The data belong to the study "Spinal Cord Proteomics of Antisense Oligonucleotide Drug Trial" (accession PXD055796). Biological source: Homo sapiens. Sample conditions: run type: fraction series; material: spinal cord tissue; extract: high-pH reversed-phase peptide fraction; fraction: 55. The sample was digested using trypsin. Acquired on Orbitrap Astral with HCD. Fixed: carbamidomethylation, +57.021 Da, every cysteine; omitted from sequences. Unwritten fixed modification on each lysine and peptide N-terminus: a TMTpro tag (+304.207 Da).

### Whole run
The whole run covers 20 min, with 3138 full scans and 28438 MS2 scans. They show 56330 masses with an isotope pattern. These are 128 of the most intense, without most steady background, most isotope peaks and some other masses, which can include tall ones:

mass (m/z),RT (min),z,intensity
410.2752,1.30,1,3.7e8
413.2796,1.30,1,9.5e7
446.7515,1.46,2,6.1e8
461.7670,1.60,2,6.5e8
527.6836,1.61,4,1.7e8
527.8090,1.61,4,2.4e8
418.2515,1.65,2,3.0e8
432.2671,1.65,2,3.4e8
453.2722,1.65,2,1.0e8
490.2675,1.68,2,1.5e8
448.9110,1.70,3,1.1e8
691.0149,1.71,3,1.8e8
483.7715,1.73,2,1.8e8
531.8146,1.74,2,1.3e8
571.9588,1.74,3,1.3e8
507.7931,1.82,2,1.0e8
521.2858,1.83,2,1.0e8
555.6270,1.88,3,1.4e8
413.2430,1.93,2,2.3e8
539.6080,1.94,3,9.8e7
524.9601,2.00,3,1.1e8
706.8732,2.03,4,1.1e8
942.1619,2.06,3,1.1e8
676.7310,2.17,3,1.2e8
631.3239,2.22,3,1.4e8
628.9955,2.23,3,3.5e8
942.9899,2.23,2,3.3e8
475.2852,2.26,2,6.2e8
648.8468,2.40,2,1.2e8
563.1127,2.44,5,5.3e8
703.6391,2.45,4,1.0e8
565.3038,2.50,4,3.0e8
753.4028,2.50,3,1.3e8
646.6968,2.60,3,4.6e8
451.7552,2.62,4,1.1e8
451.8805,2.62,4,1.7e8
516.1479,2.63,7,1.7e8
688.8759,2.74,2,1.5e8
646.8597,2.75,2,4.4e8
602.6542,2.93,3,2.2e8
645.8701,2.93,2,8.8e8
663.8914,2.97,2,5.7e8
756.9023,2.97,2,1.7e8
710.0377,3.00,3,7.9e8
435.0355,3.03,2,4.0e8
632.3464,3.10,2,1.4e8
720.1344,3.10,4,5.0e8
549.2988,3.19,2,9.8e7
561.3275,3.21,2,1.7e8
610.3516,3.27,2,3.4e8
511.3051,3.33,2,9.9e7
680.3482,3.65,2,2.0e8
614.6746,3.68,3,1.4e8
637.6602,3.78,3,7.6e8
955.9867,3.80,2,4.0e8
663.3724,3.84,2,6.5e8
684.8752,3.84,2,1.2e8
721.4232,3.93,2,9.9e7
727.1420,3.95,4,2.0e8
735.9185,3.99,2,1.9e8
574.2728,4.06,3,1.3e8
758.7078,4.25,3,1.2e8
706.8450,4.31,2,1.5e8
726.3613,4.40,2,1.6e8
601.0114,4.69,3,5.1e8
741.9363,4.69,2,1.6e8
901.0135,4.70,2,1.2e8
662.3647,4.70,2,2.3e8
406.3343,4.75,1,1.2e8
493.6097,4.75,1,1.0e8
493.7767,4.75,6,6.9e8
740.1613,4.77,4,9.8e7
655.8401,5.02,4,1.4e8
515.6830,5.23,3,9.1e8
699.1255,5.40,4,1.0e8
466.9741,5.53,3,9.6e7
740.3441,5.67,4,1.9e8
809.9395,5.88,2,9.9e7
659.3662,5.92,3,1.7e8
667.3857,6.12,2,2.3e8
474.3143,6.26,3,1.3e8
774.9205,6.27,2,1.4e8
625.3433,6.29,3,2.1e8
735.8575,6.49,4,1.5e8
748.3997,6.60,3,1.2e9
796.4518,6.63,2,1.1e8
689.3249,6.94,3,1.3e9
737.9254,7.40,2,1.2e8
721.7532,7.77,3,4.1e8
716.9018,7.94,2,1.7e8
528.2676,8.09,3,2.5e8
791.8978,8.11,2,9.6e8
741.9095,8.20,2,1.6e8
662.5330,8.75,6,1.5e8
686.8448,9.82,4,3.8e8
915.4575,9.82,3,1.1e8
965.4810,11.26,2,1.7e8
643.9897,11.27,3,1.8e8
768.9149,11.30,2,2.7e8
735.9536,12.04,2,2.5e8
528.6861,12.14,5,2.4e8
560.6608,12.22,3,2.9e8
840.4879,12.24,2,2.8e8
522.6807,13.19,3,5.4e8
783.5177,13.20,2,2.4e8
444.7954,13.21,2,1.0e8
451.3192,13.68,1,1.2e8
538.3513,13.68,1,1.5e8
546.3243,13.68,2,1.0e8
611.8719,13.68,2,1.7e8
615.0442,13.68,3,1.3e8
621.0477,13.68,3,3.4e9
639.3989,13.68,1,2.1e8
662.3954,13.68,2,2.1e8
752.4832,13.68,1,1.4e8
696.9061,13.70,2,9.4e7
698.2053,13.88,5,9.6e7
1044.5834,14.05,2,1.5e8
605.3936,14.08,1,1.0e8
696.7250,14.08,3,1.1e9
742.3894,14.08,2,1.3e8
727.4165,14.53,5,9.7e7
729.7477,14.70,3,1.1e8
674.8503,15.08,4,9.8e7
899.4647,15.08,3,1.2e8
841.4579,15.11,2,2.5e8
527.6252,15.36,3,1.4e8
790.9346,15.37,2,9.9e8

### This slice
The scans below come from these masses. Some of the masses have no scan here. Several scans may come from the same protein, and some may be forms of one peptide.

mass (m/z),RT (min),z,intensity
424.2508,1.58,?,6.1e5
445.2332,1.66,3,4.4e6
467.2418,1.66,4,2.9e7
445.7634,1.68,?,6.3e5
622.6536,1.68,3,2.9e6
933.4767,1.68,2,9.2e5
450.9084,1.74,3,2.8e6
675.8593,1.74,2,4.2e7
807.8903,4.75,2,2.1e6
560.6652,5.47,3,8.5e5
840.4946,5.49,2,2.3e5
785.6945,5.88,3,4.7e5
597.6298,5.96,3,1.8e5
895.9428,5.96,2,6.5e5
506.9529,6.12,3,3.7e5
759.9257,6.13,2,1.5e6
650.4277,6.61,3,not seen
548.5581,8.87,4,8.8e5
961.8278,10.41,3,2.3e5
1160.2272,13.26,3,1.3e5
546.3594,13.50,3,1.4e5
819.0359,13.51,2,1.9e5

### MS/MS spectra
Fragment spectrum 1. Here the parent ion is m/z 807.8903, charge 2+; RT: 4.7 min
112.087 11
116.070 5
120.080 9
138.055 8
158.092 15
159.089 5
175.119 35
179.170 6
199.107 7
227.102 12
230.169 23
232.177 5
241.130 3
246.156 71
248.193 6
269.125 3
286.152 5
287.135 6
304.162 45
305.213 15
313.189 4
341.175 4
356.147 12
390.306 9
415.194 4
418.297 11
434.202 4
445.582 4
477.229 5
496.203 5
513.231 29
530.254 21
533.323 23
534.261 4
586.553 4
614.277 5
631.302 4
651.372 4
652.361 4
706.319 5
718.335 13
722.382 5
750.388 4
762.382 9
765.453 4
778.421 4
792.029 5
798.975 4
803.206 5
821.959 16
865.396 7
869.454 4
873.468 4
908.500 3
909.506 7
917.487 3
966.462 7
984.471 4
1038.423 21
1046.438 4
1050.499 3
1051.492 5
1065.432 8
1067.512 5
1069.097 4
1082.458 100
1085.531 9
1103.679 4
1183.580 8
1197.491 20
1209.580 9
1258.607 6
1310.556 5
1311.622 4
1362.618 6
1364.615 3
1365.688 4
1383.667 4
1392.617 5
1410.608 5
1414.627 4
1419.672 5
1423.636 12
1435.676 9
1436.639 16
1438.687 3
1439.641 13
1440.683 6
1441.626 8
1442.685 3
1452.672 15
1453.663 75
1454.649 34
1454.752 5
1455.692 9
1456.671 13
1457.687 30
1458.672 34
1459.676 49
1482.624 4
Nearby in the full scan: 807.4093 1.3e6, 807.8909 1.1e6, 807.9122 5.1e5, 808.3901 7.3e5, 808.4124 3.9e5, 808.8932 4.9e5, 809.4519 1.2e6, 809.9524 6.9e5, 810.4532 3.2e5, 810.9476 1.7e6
Peptide candidates:
1) LDGCFSTPEER [confident, 99%]
Protein: Alpha-N-acetylgalactosaminidase (NAGA, P17050)
Peak assignments: 1082.458 y9, 304.162 y2, 175.119 y1, 513.231 y8^2, 533.323 b2, 530.254 y4, 1197.491 y10, 158.092 y1-17, 305.213 intact tag, 718.335 y6, 356.147 internal-PEE, 112.087 immonium R-17, 418.297 b1, 120.080 immonium F, 1085.531 b7, 390.306 a1, 1065.432 y9-17, 966.462 b6-18, 865.396 y7, 1440.683 b10, 287.135 y2-17, 722.382 a4, 286.152 y2-18, 1067.512 b7-18, 614.277 y5-17, 984.471 b6, 415.194 y3-18, 631.302 y5, 1311.622 b9, 750.388 b4

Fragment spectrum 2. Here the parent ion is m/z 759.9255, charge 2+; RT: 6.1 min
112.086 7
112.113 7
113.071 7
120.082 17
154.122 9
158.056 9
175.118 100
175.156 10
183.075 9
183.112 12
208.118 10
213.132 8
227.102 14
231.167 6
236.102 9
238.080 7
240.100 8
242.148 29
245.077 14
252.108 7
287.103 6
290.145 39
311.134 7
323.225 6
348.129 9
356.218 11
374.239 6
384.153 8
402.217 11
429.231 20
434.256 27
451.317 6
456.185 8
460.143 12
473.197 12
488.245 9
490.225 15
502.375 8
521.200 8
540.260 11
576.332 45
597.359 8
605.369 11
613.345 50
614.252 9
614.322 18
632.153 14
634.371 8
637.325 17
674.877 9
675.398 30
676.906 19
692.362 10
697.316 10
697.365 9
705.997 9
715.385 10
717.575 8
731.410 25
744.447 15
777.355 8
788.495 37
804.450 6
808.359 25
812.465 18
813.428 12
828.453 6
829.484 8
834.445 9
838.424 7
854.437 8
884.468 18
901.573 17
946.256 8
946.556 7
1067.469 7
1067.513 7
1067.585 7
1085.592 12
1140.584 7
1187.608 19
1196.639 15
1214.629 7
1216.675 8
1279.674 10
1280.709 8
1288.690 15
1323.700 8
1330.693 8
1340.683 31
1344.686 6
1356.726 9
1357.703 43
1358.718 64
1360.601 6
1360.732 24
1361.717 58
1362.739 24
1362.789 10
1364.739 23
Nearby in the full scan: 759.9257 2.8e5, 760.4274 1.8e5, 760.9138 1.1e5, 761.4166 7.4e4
Peptide candidates:
1) EAAVLLQAEDR [confident, 99%]
Protein: Malonyl-CoA decarboxylase, mitochondrial (MLYCD, O95822)
Peak assignments: 175.118 y1, 576.332 b3, 290.145 y2, 675.398 b4, 242.148 internal-AAV, 434.256 b1, 901.573 b6, 490.225 y4, 1085.592 y10, 473.197 y4-17, 112.086 immonium R-17, 1067.585 y10-18

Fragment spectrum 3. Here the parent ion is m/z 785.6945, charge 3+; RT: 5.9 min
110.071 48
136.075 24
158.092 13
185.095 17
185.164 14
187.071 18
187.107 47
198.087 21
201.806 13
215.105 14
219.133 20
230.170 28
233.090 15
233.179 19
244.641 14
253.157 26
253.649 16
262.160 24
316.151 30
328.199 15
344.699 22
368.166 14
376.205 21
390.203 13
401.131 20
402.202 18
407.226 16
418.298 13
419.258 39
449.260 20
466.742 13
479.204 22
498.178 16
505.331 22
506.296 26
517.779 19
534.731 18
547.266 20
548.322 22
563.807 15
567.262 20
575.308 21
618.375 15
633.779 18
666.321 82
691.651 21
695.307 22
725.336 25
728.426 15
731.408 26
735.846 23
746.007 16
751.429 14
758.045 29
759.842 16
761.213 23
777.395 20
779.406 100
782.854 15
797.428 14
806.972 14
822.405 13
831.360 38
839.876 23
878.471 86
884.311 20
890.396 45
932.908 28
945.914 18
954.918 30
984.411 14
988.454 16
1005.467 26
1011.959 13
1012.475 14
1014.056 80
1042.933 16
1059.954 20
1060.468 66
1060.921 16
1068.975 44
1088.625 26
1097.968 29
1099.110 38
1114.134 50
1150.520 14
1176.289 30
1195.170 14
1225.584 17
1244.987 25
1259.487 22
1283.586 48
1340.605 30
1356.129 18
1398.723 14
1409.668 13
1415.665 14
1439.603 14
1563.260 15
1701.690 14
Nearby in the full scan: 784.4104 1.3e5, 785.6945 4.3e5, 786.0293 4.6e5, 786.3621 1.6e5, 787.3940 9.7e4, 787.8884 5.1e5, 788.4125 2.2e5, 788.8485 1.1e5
Peptide candidates:
1) NSCIVCNMGHSNTEIDVT [confident, 99%]
Protein: S-adenosylhomocysteine hydrolase-like protein 1 (AHCYL1, O43865)
Peak assignments: 779.406 b4, 878.471 b5, 666.321 b3, 1060.468 b16-17^2, 110.071 immonium H, 1283.586 b8, 890.396 b13^2, 1068.975 b16^2, 419.258 b1, 831.360 b12-17^2, 1340.605 b9, 954.918 b14^2, 316.151 y3-18, 506.296 b2, 839.876 b12^2, 219.133 y2, 945.914 b14-18^2, 782.854 b11^2

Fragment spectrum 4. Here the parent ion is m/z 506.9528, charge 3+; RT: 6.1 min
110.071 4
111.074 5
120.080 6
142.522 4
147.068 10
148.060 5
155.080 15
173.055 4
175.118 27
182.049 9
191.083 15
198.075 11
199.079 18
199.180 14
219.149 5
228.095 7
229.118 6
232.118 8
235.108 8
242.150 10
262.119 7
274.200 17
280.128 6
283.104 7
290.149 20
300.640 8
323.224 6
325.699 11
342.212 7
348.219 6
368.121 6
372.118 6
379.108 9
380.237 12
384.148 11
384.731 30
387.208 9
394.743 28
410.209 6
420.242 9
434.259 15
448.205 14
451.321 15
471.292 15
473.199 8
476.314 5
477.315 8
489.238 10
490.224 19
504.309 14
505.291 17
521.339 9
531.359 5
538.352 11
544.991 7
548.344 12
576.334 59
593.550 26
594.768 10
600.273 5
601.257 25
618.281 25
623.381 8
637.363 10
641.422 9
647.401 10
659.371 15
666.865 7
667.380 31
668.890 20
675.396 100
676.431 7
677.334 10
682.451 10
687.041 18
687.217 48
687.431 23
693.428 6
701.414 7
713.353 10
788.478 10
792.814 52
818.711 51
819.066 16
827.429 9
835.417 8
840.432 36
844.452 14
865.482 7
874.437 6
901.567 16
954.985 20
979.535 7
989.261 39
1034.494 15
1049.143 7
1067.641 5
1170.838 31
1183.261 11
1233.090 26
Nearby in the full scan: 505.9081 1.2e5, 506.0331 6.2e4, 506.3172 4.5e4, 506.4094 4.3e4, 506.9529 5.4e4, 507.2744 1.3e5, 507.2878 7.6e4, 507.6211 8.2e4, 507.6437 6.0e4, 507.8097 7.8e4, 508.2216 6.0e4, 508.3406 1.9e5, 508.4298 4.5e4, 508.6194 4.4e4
The same neutral mass as scan 2, at another charge and at about the same time. The peaks in common include scan 2's b1, b3, b4, b6, y1, y2 and y4.
Peptide candidates:
1) EAAVLLQAEDR [confident, 99%]
Protein: Malonyl-CoA decarboxylase, mitochondrial (MLYCD, O95822)
Peak assignments: 675.396 b4, 576.334 b3, 175.118 y1, 601.257 y5-17, 618.281 y5, 290.149 y2, 490.224 y4, 505.291 b2, 901.567 b6, 434.259 b1, 844.452 y7, 548.344 a3, 713.353 y6-18, 647.401 a4, 242.150 internal-AAV, 788.478 b5, 827.429 y7-17, 300.640 y5-18^2, 473.199 y4-17, 600.273 y5-18

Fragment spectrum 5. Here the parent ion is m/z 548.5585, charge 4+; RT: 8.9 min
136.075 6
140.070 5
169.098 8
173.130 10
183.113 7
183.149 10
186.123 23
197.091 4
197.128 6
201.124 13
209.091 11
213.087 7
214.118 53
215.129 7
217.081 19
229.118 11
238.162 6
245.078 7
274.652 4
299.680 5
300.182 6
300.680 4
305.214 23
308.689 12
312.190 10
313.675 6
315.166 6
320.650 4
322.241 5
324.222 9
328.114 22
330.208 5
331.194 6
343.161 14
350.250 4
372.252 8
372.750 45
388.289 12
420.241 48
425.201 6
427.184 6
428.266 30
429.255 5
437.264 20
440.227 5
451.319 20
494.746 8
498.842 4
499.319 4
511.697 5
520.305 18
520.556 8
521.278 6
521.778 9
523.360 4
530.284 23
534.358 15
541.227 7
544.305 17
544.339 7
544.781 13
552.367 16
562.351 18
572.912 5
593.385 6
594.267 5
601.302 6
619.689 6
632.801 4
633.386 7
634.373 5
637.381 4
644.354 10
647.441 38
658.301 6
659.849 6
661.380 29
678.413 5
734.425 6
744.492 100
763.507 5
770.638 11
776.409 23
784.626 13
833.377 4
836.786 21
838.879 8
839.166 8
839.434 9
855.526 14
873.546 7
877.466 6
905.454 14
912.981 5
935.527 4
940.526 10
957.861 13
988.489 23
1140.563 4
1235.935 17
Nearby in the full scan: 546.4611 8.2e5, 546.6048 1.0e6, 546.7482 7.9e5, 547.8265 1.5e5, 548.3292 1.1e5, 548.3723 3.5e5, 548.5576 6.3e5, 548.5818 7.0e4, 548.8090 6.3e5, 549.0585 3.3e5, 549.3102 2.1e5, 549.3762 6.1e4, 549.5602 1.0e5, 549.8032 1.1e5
Peptide candidates:
1) DQLDETVNVEPLT[Dehydrated]K [probable, 85%]
Protein: Dynactin subunit 1 (DCTN1, Q14203)
Peak assignments: 744.492 y4, 214.118 internal-VN, 420.241 b1, 372.750 y4^2, 647.441 y3, 428.266 y5-18^2, 661.380 b3, 776.409 b4, 186.123 internal-VN-28, 530.284 b2-18, 988.489 b6-18, 305.214 intact tag, 451.319 y1, 217.081 internal-DE-28, 520.305 a2, 544.305 precursor-17^4, 534.358 y2, 855.526 y5-18, 905.454 b5, 343.161 internal-NVE, 201.124 internal-TV, 229.118 internal-LD, 644.354 b3-17, 173.130 internal-TV-28, 324.222 y3^2, 245.078 internal-DE, 633.386 a3, 183.113 internal-TV-18, 197.128 internal-LT[Dehydrated], 315.166 internal-TVN

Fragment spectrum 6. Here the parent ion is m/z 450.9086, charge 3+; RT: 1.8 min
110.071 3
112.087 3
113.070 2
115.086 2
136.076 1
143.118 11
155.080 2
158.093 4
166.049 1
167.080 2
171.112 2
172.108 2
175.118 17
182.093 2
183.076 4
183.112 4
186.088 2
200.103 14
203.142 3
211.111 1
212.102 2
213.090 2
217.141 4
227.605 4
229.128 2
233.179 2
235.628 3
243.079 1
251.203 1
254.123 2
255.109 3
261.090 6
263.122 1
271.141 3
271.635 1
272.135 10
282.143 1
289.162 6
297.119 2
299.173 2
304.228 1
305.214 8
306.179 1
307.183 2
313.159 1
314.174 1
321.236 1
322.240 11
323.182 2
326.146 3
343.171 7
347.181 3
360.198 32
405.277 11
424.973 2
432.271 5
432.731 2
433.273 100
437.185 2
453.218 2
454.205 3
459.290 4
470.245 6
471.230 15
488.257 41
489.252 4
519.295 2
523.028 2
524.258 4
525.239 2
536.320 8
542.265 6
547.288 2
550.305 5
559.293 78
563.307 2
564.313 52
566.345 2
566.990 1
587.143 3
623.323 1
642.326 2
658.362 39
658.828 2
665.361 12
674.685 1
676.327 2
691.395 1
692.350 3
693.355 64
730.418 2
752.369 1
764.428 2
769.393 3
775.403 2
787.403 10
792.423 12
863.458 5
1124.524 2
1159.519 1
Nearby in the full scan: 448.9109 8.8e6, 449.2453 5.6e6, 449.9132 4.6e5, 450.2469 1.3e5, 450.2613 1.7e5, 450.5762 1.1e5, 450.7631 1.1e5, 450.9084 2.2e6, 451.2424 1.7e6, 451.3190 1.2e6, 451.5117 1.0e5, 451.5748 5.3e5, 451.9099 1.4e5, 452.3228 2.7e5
Peptide candidates:
1) QMEVAQANR [confident, 99%]
Protein: Dynactin subunit 1 (DCTN1, Q14203)
Peak assignments: 433.273 b1, 559.293 y5, 693.355 b3, 564.313 b2, 488.257 y4, 658.362 y6, 360.198 y3, 175.118 y1, 471.230 y4-17, 200.103 internal-AQ, 665.361 a3, 792.423 b4, 143.118 internal-VA-28, 405.277 a1, 787.403 y7, 272.135 y2-17, 536.320 a2, 305.214 intact tag, 343.171 y3-17, 470.245 y4-18, 289.162 y2, 261.090 internal-ME, 542.265 y5-17, 863.458 b5, 158.093 y1-17, 271.141 internal-AQA, 112.087 immonium R-17, 769.393 y7-18, 764.428 a4, 299.173 internal-VAQ, 171.112 internal-VA, 547.288 b2-17, 186.088 internal-AN, 676.327 b3-17, 172.108 internal-AQ-28, 775.403 b4-17, 243.079 internal-ME-18, 271.635 y5-17^2

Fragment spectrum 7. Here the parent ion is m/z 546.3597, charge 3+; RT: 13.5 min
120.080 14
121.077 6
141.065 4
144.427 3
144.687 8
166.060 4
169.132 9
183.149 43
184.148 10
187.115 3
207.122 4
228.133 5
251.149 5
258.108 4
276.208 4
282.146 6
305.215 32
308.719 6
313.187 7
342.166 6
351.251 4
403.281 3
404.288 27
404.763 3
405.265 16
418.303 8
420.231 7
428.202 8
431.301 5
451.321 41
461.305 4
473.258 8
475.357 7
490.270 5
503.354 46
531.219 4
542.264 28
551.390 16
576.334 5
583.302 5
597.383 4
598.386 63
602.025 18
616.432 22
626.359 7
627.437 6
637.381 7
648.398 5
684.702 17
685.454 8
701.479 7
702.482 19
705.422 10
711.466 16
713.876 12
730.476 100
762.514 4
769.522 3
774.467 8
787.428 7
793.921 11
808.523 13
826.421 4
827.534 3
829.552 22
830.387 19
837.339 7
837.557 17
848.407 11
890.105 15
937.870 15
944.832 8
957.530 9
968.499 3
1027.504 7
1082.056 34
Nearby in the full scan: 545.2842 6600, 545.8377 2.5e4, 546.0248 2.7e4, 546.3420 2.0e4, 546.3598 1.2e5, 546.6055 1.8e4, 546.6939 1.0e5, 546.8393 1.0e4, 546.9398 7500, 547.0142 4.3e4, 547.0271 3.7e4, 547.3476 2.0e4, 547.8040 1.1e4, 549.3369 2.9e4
Peptide candidates:
1) VVINVPIFK [confident, 99%]
Protein: Glutamate--cysteine ligase catalytic subunit (GCLC, P48506)
Peak assignments: 730.476 b4, 598.386 y2, 503.354 b2, 451.321 y1, 305.215 intact tag, 404.288 b1, 829.552 b5, 616.432 b3, 702.482 a4, 711.466 y3, 120.080 immonium F, 808.523 y4, 475.357 a2, 404.763 y4^2

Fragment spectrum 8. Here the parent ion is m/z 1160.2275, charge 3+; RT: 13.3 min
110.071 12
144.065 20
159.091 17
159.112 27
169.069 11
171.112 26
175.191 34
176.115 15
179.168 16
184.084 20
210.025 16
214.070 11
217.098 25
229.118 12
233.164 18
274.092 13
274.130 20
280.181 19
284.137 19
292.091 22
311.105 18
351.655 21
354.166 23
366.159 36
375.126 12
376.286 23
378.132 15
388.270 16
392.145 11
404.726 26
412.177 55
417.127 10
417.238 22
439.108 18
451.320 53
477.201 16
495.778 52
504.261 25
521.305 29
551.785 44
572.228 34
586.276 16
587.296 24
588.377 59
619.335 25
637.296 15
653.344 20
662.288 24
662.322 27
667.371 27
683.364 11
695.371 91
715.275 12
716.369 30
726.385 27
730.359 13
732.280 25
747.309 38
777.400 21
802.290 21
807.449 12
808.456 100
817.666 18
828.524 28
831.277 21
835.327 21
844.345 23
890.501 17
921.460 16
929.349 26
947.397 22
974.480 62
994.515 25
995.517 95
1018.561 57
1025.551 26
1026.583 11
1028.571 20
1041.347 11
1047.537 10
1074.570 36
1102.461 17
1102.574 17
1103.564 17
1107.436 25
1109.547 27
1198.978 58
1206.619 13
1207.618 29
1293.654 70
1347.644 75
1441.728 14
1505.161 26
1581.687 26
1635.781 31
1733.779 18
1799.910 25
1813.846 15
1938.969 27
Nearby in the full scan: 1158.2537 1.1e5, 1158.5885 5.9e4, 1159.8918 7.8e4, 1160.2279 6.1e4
Peptide candidates:
1) ENFLGEDDDFVDLEELSSQTGGGMHK with an M+1 precursor [probable, 90%]
Protein: Isoform 2 of Nuclear receptor coactivator 7 (NCOA7, Q8NI08-2) (or a close relative)
Peak assignments: 808.456 b4, 995.517 b6 M+1, 695.371 b3, 1293.654 y10, 588.377 y2, 451.320 y1, 551.785 y8-17^2, 1207.618 y9 M+1, 1109.547 b7, 667.371 a3, 1505.161 b25-18^2, 994.515 b6, 417.238 y5^2, 1102.574 y8-17, 477.201 internal-DDFV, 378.132 internal-DDF, 1813.846 b13, 1206.619 y9, 110.071 immonium H, 417.127 internal-GEDD

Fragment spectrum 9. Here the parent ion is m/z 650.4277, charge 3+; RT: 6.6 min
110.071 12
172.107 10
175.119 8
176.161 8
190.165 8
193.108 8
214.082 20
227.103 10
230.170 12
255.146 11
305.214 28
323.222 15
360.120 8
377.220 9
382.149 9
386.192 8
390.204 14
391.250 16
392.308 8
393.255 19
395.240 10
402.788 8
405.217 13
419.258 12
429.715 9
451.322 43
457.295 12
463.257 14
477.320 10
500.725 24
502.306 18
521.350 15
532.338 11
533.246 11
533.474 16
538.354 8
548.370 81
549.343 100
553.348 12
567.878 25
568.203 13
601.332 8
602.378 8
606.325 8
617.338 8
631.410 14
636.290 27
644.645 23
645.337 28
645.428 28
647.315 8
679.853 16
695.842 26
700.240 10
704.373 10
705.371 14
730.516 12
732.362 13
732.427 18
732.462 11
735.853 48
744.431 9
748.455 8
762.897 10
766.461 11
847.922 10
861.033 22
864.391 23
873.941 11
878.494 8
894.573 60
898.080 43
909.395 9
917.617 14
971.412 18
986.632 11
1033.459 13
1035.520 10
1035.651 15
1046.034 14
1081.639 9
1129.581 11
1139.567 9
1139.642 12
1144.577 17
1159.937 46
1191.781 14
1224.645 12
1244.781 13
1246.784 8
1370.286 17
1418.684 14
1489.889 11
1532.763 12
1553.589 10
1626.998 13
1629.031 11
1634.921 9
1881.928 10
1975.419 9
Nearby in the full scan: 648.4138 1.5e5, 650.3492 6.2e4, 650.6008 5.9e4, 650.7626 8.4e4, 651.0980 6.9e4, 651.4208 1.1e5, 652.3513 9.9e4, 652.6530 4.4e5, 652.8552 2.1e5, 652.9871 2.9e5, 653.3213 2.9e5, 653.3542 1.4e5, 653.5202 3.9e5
Peptide candidates:
1) NLLLGPGKPK [confident, 99%]
Protein: Transcription factor Gibbin (AHDC1, Q5TGY3)
Peak assignments: 548.370 y2, 894.573 b6-18, 451.322 y1, 305.214 intact tag, 645.428 b3, 567.878 y5^2, 1191.781 y6, 419.258 b1, 532.338 b2

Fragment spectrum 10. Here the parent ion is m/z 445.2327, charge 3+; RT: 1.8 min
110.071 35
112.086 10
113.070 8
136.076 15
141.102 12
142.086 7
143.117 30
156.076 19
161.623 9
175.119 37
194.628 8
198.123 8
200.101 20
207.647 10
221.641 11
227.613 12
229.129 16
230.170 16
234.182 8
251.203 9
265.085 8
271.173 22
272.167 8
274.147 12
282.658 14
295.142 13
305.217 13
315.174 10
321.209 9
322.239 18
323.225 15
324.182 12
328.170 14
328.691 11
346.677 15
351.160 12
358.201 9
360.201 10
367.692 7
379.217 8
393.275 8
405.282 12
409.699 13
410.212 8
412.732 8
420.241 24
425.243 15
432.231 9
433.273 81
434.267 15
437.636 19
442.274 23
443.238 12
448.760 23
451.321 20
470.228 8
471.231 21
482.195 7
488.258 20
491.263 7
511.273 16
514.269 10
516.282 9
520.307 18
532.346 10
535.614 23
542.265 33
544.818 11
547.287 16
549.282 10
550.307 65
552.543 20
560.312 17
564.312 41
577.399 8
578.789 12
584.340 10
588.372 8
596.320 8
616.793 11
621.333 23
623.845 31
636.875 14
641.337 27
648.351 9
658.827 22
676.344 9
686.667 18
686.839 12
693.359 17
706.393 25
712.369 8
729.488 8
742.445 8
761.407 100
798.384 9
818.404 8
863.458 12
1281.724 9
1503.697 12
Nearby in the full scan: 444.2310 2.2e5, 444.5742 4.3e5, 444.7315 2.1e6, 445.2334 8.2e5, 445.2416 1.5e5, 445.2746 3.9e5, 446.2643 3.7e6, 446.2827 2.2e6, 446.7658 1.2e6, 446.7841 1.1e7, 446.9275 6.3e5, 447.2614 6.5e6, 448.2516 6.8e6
Relative to scan 6, the neutral mass is about 17.03 Da lighter. Recurring here: scan 6's b1, b2, b3, b5, y1 and y3. Moved by the same mass: scan 6's y4 to 471.231, y5 to 542.265, y6 to 641.337.
Peptide candidates:
1) QMEVAQ[Ammonia-loss]ANR [likely, 65%]
2) QMEVAQAN[Ammonia-loss]R [unlikely, 10%]
Too few site-determining ions to place the modification firmly.
Protein: Dynactin subunit 1 (DCTN1, Q14203), if the peptide is right
Peak assignments under the best match: 433.273 b1, 564.312 b2, 175.119 y1, 542.265 y5, 641.337 y6, 471.231 y4, 693.359 b3, 547.287 b2-17, 405.282 a1, 863.458 b5, 360.201 y3, 112.086 immonium R-17

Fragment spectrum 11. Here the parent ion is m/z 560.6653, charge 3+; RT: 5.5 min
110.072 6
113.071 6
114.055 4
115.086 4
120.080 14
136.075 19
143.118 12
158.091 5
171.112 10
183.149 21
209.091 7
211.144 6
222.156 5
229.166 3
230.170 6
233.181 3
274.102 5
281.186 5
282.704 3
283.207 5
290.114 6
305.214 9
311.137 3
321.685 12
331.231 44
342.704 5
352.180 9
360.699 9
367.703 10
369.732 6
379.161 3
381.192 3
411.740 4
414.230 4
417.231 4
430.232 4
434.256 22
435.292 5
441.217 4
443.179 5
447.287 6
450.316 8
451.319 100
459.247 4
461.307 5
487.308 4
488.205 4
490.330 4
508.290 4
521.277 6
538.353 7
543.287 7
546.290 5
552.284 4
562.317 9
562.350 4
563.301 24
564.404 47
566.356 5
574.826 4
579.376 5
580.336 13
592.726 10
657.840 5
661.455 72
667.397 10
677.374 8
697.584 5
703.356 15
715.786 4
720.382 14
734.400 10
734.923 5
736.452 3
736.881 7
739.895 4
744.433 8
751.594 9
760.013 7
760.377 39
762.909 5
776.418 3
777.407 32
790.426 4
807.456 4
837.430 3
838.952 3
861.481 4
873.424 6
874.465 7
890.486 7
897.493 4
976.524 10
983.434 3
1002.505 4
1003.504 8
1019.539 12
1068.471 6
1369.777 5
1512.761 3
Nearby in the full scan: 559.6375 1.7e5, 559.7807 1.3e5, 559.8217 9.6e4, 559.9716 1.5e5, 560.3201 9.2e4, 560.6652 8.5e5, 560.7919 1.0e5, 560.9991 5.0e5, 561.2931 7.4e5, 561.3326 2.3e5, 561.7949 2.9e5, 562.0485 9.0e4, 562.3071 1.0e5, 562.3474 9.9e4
Peptide candidates:
1) EER[Deamidated]GLEPLK [probable, 90%]
Protein: Glutamate--cysteine ligase catalytic subunit (GCLC, P48506)
Peak assignments: 451.319 y1, 661.455 y3, 564.404 y2, 331.231 y3^2, 760.377 b4-17, 777.407 b4, 563.301 b2, 434.256 b1, 183.149 internal-PL-28, 703.356 b3-17, 720.382 b3, 1019.539 b6, 143.118 internal-GL-28, 171.112 internal-GL, 305.214 intact tag, 360.699 b3^2, 352.180 b3-17^2, 890.486 b5, 211.144 internal-PL, 1002.505 b6-17, 282.704 y2^2

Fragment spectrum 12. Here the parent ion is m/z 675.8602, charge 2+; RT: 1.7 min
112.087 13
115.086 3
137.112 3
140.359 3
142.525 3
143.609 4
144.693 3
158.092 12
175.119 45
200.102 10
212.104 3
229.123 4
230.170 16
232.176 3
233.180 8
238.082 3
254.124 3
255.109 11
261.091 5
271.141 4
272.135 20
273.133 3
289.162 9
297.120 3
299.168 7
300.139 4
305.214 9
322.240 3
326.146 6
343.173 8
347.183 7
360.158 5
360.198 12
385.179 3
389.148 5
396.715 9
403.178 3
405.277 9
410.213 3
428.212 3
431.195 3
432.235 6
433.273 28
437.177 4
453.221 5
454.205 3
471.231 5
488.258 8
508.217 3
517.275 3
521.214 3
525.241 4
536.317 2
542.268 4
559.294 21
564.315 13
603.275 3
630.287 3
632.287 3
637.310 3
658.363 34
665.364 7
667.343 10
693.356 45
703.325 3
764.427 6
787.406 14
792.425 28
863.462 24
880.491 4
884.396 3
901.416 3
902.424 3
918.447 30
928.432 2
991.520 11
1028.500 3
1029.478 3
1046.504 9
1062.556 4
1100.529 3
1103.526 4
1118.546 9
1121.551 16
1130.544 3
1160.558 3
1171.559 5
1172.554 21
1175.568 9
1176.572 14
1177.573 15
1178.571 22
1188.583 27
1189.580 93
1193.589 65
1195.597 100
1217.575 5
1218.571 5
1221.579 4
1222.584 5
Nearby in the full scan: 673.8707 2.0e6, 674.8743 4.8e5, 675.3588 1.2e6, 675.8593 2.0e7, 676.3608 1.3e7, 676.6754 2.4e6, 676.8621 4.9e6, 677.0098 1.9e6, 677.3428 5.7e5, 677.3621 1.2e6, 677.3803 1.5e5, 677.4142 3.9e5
The same neutral mass as scan 6, in a different charge state and at about the same time. The peaks in common include scan 6's b5, y1, y2, y3, y4, y5, y6 and y7.
Peptide candidates:
1) QMEVAQANR [confident, 99%]
Protein: Dynactin subunit 1 (DCTN1, Q14203)
Peak assignments: 175.119 y1, 693.356 b3, 658.363 y6, 918.447 y8, 433.273 b1, 792.425 b4, 863.462 b5, 559.294 y5, 272.135 y2-17, 787.406 y7, 564.315 b2, 112.087 immonium R-17, 158.092 y1-17, 360.198 y3, 991.520 b6, 667.343 precursor-17^2, 305.214 intact tag, 289.162 y2, 405.277 a1, 488.258 y4, 343.173 y3-17, 665.364 a3, 764.427 a4, 471.231 y4-17, 360.158 internal-MEV, 542.268 y5-17, 271.141 internal-AQA, 1062.556 b7, 431.195 internal-MEVA, 428.212 internal-EVAQ, 901.416 y8-17, 536.317 a2

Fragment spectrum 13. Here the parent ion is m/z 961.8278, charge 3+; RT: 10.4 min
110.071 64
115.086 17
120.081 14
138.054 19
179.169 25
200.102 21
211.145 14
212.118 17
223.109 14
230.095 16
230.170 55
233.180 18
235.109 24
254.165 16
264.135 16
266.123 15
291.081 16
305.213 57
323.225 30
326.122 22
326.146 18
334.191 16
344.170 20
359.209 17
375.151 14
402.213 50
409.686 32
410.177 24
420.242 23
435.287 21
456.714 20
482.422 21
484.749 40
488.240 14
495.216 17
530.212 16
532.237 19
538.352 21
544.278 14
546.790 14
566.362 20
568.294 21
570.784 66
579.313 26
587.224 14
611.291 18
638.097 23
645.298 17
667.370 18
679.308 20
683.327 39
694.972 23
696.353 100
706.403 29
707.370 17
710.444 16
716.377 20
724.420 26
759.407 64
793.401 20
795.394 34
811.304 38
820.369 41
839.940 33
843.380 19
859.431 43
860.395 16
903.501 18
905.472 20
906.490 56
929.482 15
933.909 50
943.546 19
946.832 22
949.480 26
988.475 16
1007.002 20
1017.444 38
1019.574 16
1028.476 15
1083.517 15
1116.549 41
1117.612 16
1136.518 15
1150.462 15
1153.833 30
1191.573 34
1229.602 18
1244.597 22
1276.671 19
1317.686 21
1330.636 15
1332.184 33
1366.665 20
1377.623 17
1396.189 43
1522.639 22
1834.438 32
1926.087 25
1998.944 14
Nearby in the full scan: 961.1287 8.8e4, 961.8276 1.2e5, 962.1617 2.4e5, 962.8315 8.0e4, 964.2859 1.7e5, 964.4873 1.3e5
Peptide candidates:
1) DFEPILEQQIHQDDFGESK [confident, 99%]
Protein: Elongator complex protein 1 (ELP1, O95163)
Peak assignments: 696.353 b3, 110.071 immonium H, 305.213 intact tag, 906.490 b5, 859.431 y12-18^2, 484.749 y6-18^2, 795.394 y11-18^2, 706.403 y4-18, 724.420 y4, 949.480 b13^2, 420.242 b1, 538.352 y2, 1366.665 y9, 1007.002 b14^2, 793.401 b4, 1276.671 b8, 1229.602 y8, 1019.574 b6, 1083.517 y7-18, 120.081 immonium F

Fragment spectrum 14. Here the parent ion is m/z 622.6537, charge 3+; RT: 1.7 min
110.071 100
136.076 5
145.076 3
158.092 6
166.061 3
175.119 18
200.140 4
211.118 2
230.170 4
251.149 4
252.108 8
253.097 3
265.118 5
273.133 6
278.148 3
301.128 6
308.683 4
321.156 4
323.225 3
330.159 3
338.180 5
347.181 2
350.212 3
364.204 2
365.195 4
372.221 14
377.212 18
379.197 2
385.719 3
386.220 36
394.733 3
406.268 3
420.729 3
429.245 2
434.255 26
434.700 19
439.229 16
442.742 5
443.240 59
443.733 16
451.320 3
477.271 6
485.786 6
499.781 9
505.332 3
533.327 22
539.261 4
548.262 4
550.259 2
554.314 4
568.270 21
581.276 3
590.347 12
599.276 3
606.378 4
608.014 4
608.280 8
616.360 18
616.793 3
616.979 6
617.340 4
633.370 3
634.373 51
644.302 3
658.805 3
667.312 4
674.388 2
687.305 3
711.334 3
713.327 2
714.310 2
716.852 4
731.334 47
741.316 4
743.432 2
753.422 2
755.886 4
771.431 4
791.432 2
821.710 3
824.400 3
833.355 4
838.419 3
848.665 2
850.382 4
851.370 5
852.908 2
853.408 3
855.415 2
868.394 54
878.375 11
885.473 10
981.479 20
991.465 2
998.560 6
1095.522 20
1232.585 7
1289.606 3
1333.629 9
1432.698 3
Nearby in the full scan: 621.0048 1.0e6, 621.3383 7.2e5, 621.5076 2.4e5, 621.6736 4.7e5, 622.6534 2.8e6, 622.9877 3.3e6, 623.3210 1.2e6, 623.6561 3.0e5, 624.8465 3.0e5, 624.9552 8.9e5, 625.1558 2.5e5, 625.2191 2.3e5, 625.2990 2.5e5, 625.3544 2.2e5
Peptide candidates:
1) EVTHNIHYETYR [confident, 99%]
Protein: Neuronal-specific septin-3 (SEPTIN3, Q9UH03)
Peak assignments: 110.071 immonium H, 443.240 b5^2, 868.394 y6, 634.373 b3, 731.334 y5, 386.220 b4^2, 434.255 b1, 533.327 b2, 568.270 y4, 1095.522 y8, 981.479 y7, 434.700 y6^2, 616.360 b3-18, 175.119 y1, 377.212 b4-18^2, 439.229 y3, 885.473 b5, 499.781 b6^2, 1333.629 y10, 252.108 internal-HN, 608.280 y9-17^2, 1232.585 y9, 273.133 internal-HY-28, 158.092 y1-17, 301.128 internal-HY, 616.979 precursor-17^3, 998.560 b6, 136.076 immonium Y, 851.370 y6-17, 265.118 internal-TY, 338.180 y2, 251.149 internal-IH, 716.852 y11^2, 365.195 internal-HNI, 771.431 b4, 755.886 b10-18^2, 667.312 y10^2, 548.262 y8^2, 321.156 y2-17, 850.382 y6-18, 539.261 y8-18^2, 606.378 a3, 616.793 y9^2, 658.805 y10-17^2, 1432.698 y11, 505.332 a2, 743.432 a4, 753.422 b4-18, 714.310 y5-17, 713.327 y5-18, 550.259 y4-18

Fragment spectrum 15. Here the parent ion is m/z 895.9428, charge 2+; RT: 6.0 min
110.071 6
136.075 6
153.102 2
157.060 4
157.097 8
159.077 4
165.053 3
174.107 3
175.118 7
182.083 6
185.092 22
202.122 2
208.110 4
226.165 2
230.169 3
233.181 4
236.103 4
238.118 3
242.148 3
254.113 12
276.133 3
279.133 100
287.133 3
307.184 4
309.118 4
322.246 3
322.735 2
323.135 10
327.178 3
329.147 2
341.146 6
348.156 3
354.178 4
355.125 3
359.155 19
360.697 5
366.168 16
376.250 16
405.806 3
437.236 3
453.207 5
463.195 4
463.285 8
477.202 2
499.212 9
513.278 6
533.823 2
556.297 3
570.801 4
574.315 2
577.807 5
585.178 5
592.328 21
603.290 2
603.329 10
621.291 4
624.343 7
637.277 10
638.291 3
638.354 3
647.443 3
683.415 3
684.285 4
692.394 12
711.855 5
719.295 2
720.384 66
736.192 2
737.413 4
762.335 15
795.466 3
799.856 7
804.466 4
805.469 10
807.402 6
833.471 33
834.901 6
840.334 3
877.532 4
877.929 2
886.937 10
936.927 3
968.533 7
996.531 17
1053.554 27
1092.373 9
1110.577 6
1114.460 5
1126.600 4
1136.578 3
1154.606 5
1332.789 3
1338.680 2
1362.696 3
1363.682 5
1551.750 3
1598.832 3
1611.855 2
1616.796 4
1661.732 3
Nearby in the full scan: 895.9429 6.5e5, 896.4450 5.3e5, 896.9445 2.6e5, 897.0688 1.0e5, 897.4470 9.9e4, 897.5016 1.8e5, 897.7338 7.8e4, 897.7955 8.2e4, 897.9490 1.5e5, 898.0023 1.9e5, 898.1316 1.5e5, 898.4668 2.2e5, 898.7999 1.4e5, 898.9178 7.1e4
Peptide candidates:
1) ASEQIYGTPSSSPY [confident, 99%]
Protein: Dynactin subunit 1 (DCTN1, Q14203)
Peak assignments: 279.133 y2, 720.384 b4, 833.471 b5, 1053.554 b7, 185.092 internal-PS, 592.328 b3, 359.155 internal-PSSS, 996.531 b6, 366.168 y3, 376.250 b1, 692.394 a4, 637.277 y6, 886.937 precursor-18^2, 805.469 a5, 157.097 internal-PS-28, 463.285 b2, 968.533 a6, 182.083 y1, 136.075 immonium Y, 1154.606 b8, 159.077 internal-GT, 1126.600 a8, 1136.578 b8-18, 242.148 internal-QI, 348.156 y3-18, 1338.680 b10, 574.315 b3-18

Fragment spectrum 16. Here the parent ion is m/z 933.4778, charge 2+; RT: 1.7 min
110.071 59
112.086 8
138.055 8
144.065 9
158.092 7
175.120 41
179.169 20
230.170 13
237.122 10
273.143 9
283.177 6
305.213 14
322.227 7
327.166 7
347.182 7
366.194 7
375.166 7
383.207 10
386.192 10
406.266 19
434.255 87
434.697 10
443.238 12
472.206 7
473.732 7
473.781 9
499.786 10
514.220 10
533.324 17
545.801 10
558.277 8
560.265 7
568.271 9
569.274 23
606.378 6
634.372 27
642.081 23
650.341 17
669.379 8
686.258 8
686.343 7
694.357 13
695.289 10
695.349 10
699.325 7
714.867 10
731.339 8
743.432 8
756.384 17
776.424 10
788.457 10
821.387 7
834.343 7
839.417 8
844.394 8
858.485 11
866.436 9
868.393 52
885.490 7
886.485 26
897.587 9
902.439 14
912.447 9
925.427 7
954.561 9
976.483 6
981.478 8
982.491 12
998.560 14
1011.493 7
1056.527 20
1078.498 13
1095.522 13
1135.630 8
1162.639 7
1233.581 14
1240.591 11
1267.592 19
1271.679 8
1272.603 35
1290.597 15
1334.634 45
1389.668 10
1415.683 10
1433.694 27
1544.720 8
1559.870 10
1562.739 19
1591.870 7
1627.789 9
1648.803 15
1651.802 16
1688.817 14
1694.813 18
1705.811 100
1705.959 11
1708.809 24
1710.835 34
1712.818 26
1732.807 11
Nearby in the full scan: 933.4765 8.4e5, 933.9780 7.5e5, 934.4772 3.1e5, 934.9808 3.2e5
Same neutral mass as scan 14, in a different charge state and at about the same time. Recurring here: scan 14's b6^2, y1, y4, y5, y6, y6^2, y7 and y8.
Peptide candidates:
1) EVTHNIHYETYR [confident, 99%]
Protein: Neuronal-specific septin-3 (SEPTIN3, Q9UH03)
Peak assignments: 434.255 b1, 110.071 immonium H, 868.393 y6, 175.120 y1, 634.372 b3, 406.266 a1, 533.324 b2, 756.384 b10-17^2, 998.560 b6, 305.213 intact tag, 1078.498 y8-17, 1095.522 y8, 434.697 y6^2, 499.786 b6^2, 1415.683 y11-17, 568.271 y4, 981.478 y7, 112.086 immonium R-17, 731.339 y5, 1135.630 b7, 885.490 b5, 158.092 y1-17, 606.378 a3

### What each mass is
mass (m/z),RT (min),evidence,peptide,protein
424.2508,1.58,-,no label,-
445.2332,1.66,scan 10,QMEVAQ[Ammonia-loss]ANR (uncertain),"DCTN1, if the peptide is right"
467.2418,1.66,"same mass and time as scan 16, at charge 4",EVTHNIHYETYR,SEPTIN3
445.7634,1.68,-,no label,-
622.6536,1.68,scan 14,EVTHNIHYETYR,SEPTIN3
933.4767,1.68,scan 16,EVTHNIHYETYR,SEPTIN3
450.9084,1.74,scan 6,QMEVAQANR,DCTN1
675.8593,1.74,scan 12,QMEVAQANR,DCTN1
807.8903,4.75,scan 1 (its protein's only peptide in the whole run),LDGCFSTPEER,NAGA (rests on one peptide)
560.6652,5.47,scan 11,EER[Deamidated]GLEPLK,GCLC
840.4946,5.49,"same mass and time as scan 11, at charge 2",EER[Deamidated]GLEPLK,GCLC
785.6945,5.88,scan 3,NSCIVCNMGHSNTEIDVT,AHCYL1
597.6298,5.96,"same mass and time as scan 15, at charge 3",ASEQIYGTPSSSPY,DCTN1
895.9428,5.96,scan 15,ASEQIYGTPSSSPY,DCTN1
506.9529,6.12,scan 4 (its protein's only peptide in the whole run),EAAVLLQAEDR,MLYCD (rests on one peptide)
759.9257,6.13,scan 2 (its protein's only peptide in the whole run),EAAVLLQAEDR,MLYCD (rests on one peptide)
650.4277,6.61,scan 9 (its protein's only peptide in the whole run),NLLLGPGKPK,AHDC1 (rests on one peptide)
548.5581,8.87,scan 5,DQLDETVNVEPLT[Dehydrated]K,DCTN1
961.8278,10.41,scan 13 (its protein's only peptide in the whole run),DFEPILEQQIHQDDFGESK,ELP1 (rests on one peptide)
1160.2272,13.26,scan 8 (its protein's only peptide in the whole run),ENFLGEDDDFVDLEELSSQTGGGMHK with an M+1 precursor,NCOA7 (or a close relative) (rests on one peptide)
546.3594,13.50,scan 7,VVINVPIFK,GCLC
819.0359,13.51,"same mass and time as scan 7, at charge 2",VVINVPIFK,GCLC

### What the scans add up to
- Scans 5, 6, 12 and 15: 3 peptides of Dynactin subunit 1 (DCTN1, Q14203). These scans cover residues 575-583, 709-722 and 873-886 of its 1278 residues. Scan 10 may belong here too.
- Scans 7 and 11: 2 peptides of Glutamate--cysteine ligase catalytic subunit (GCLC, P48506). These scans cover residues 201-209 and 310-318 of its 637 residues.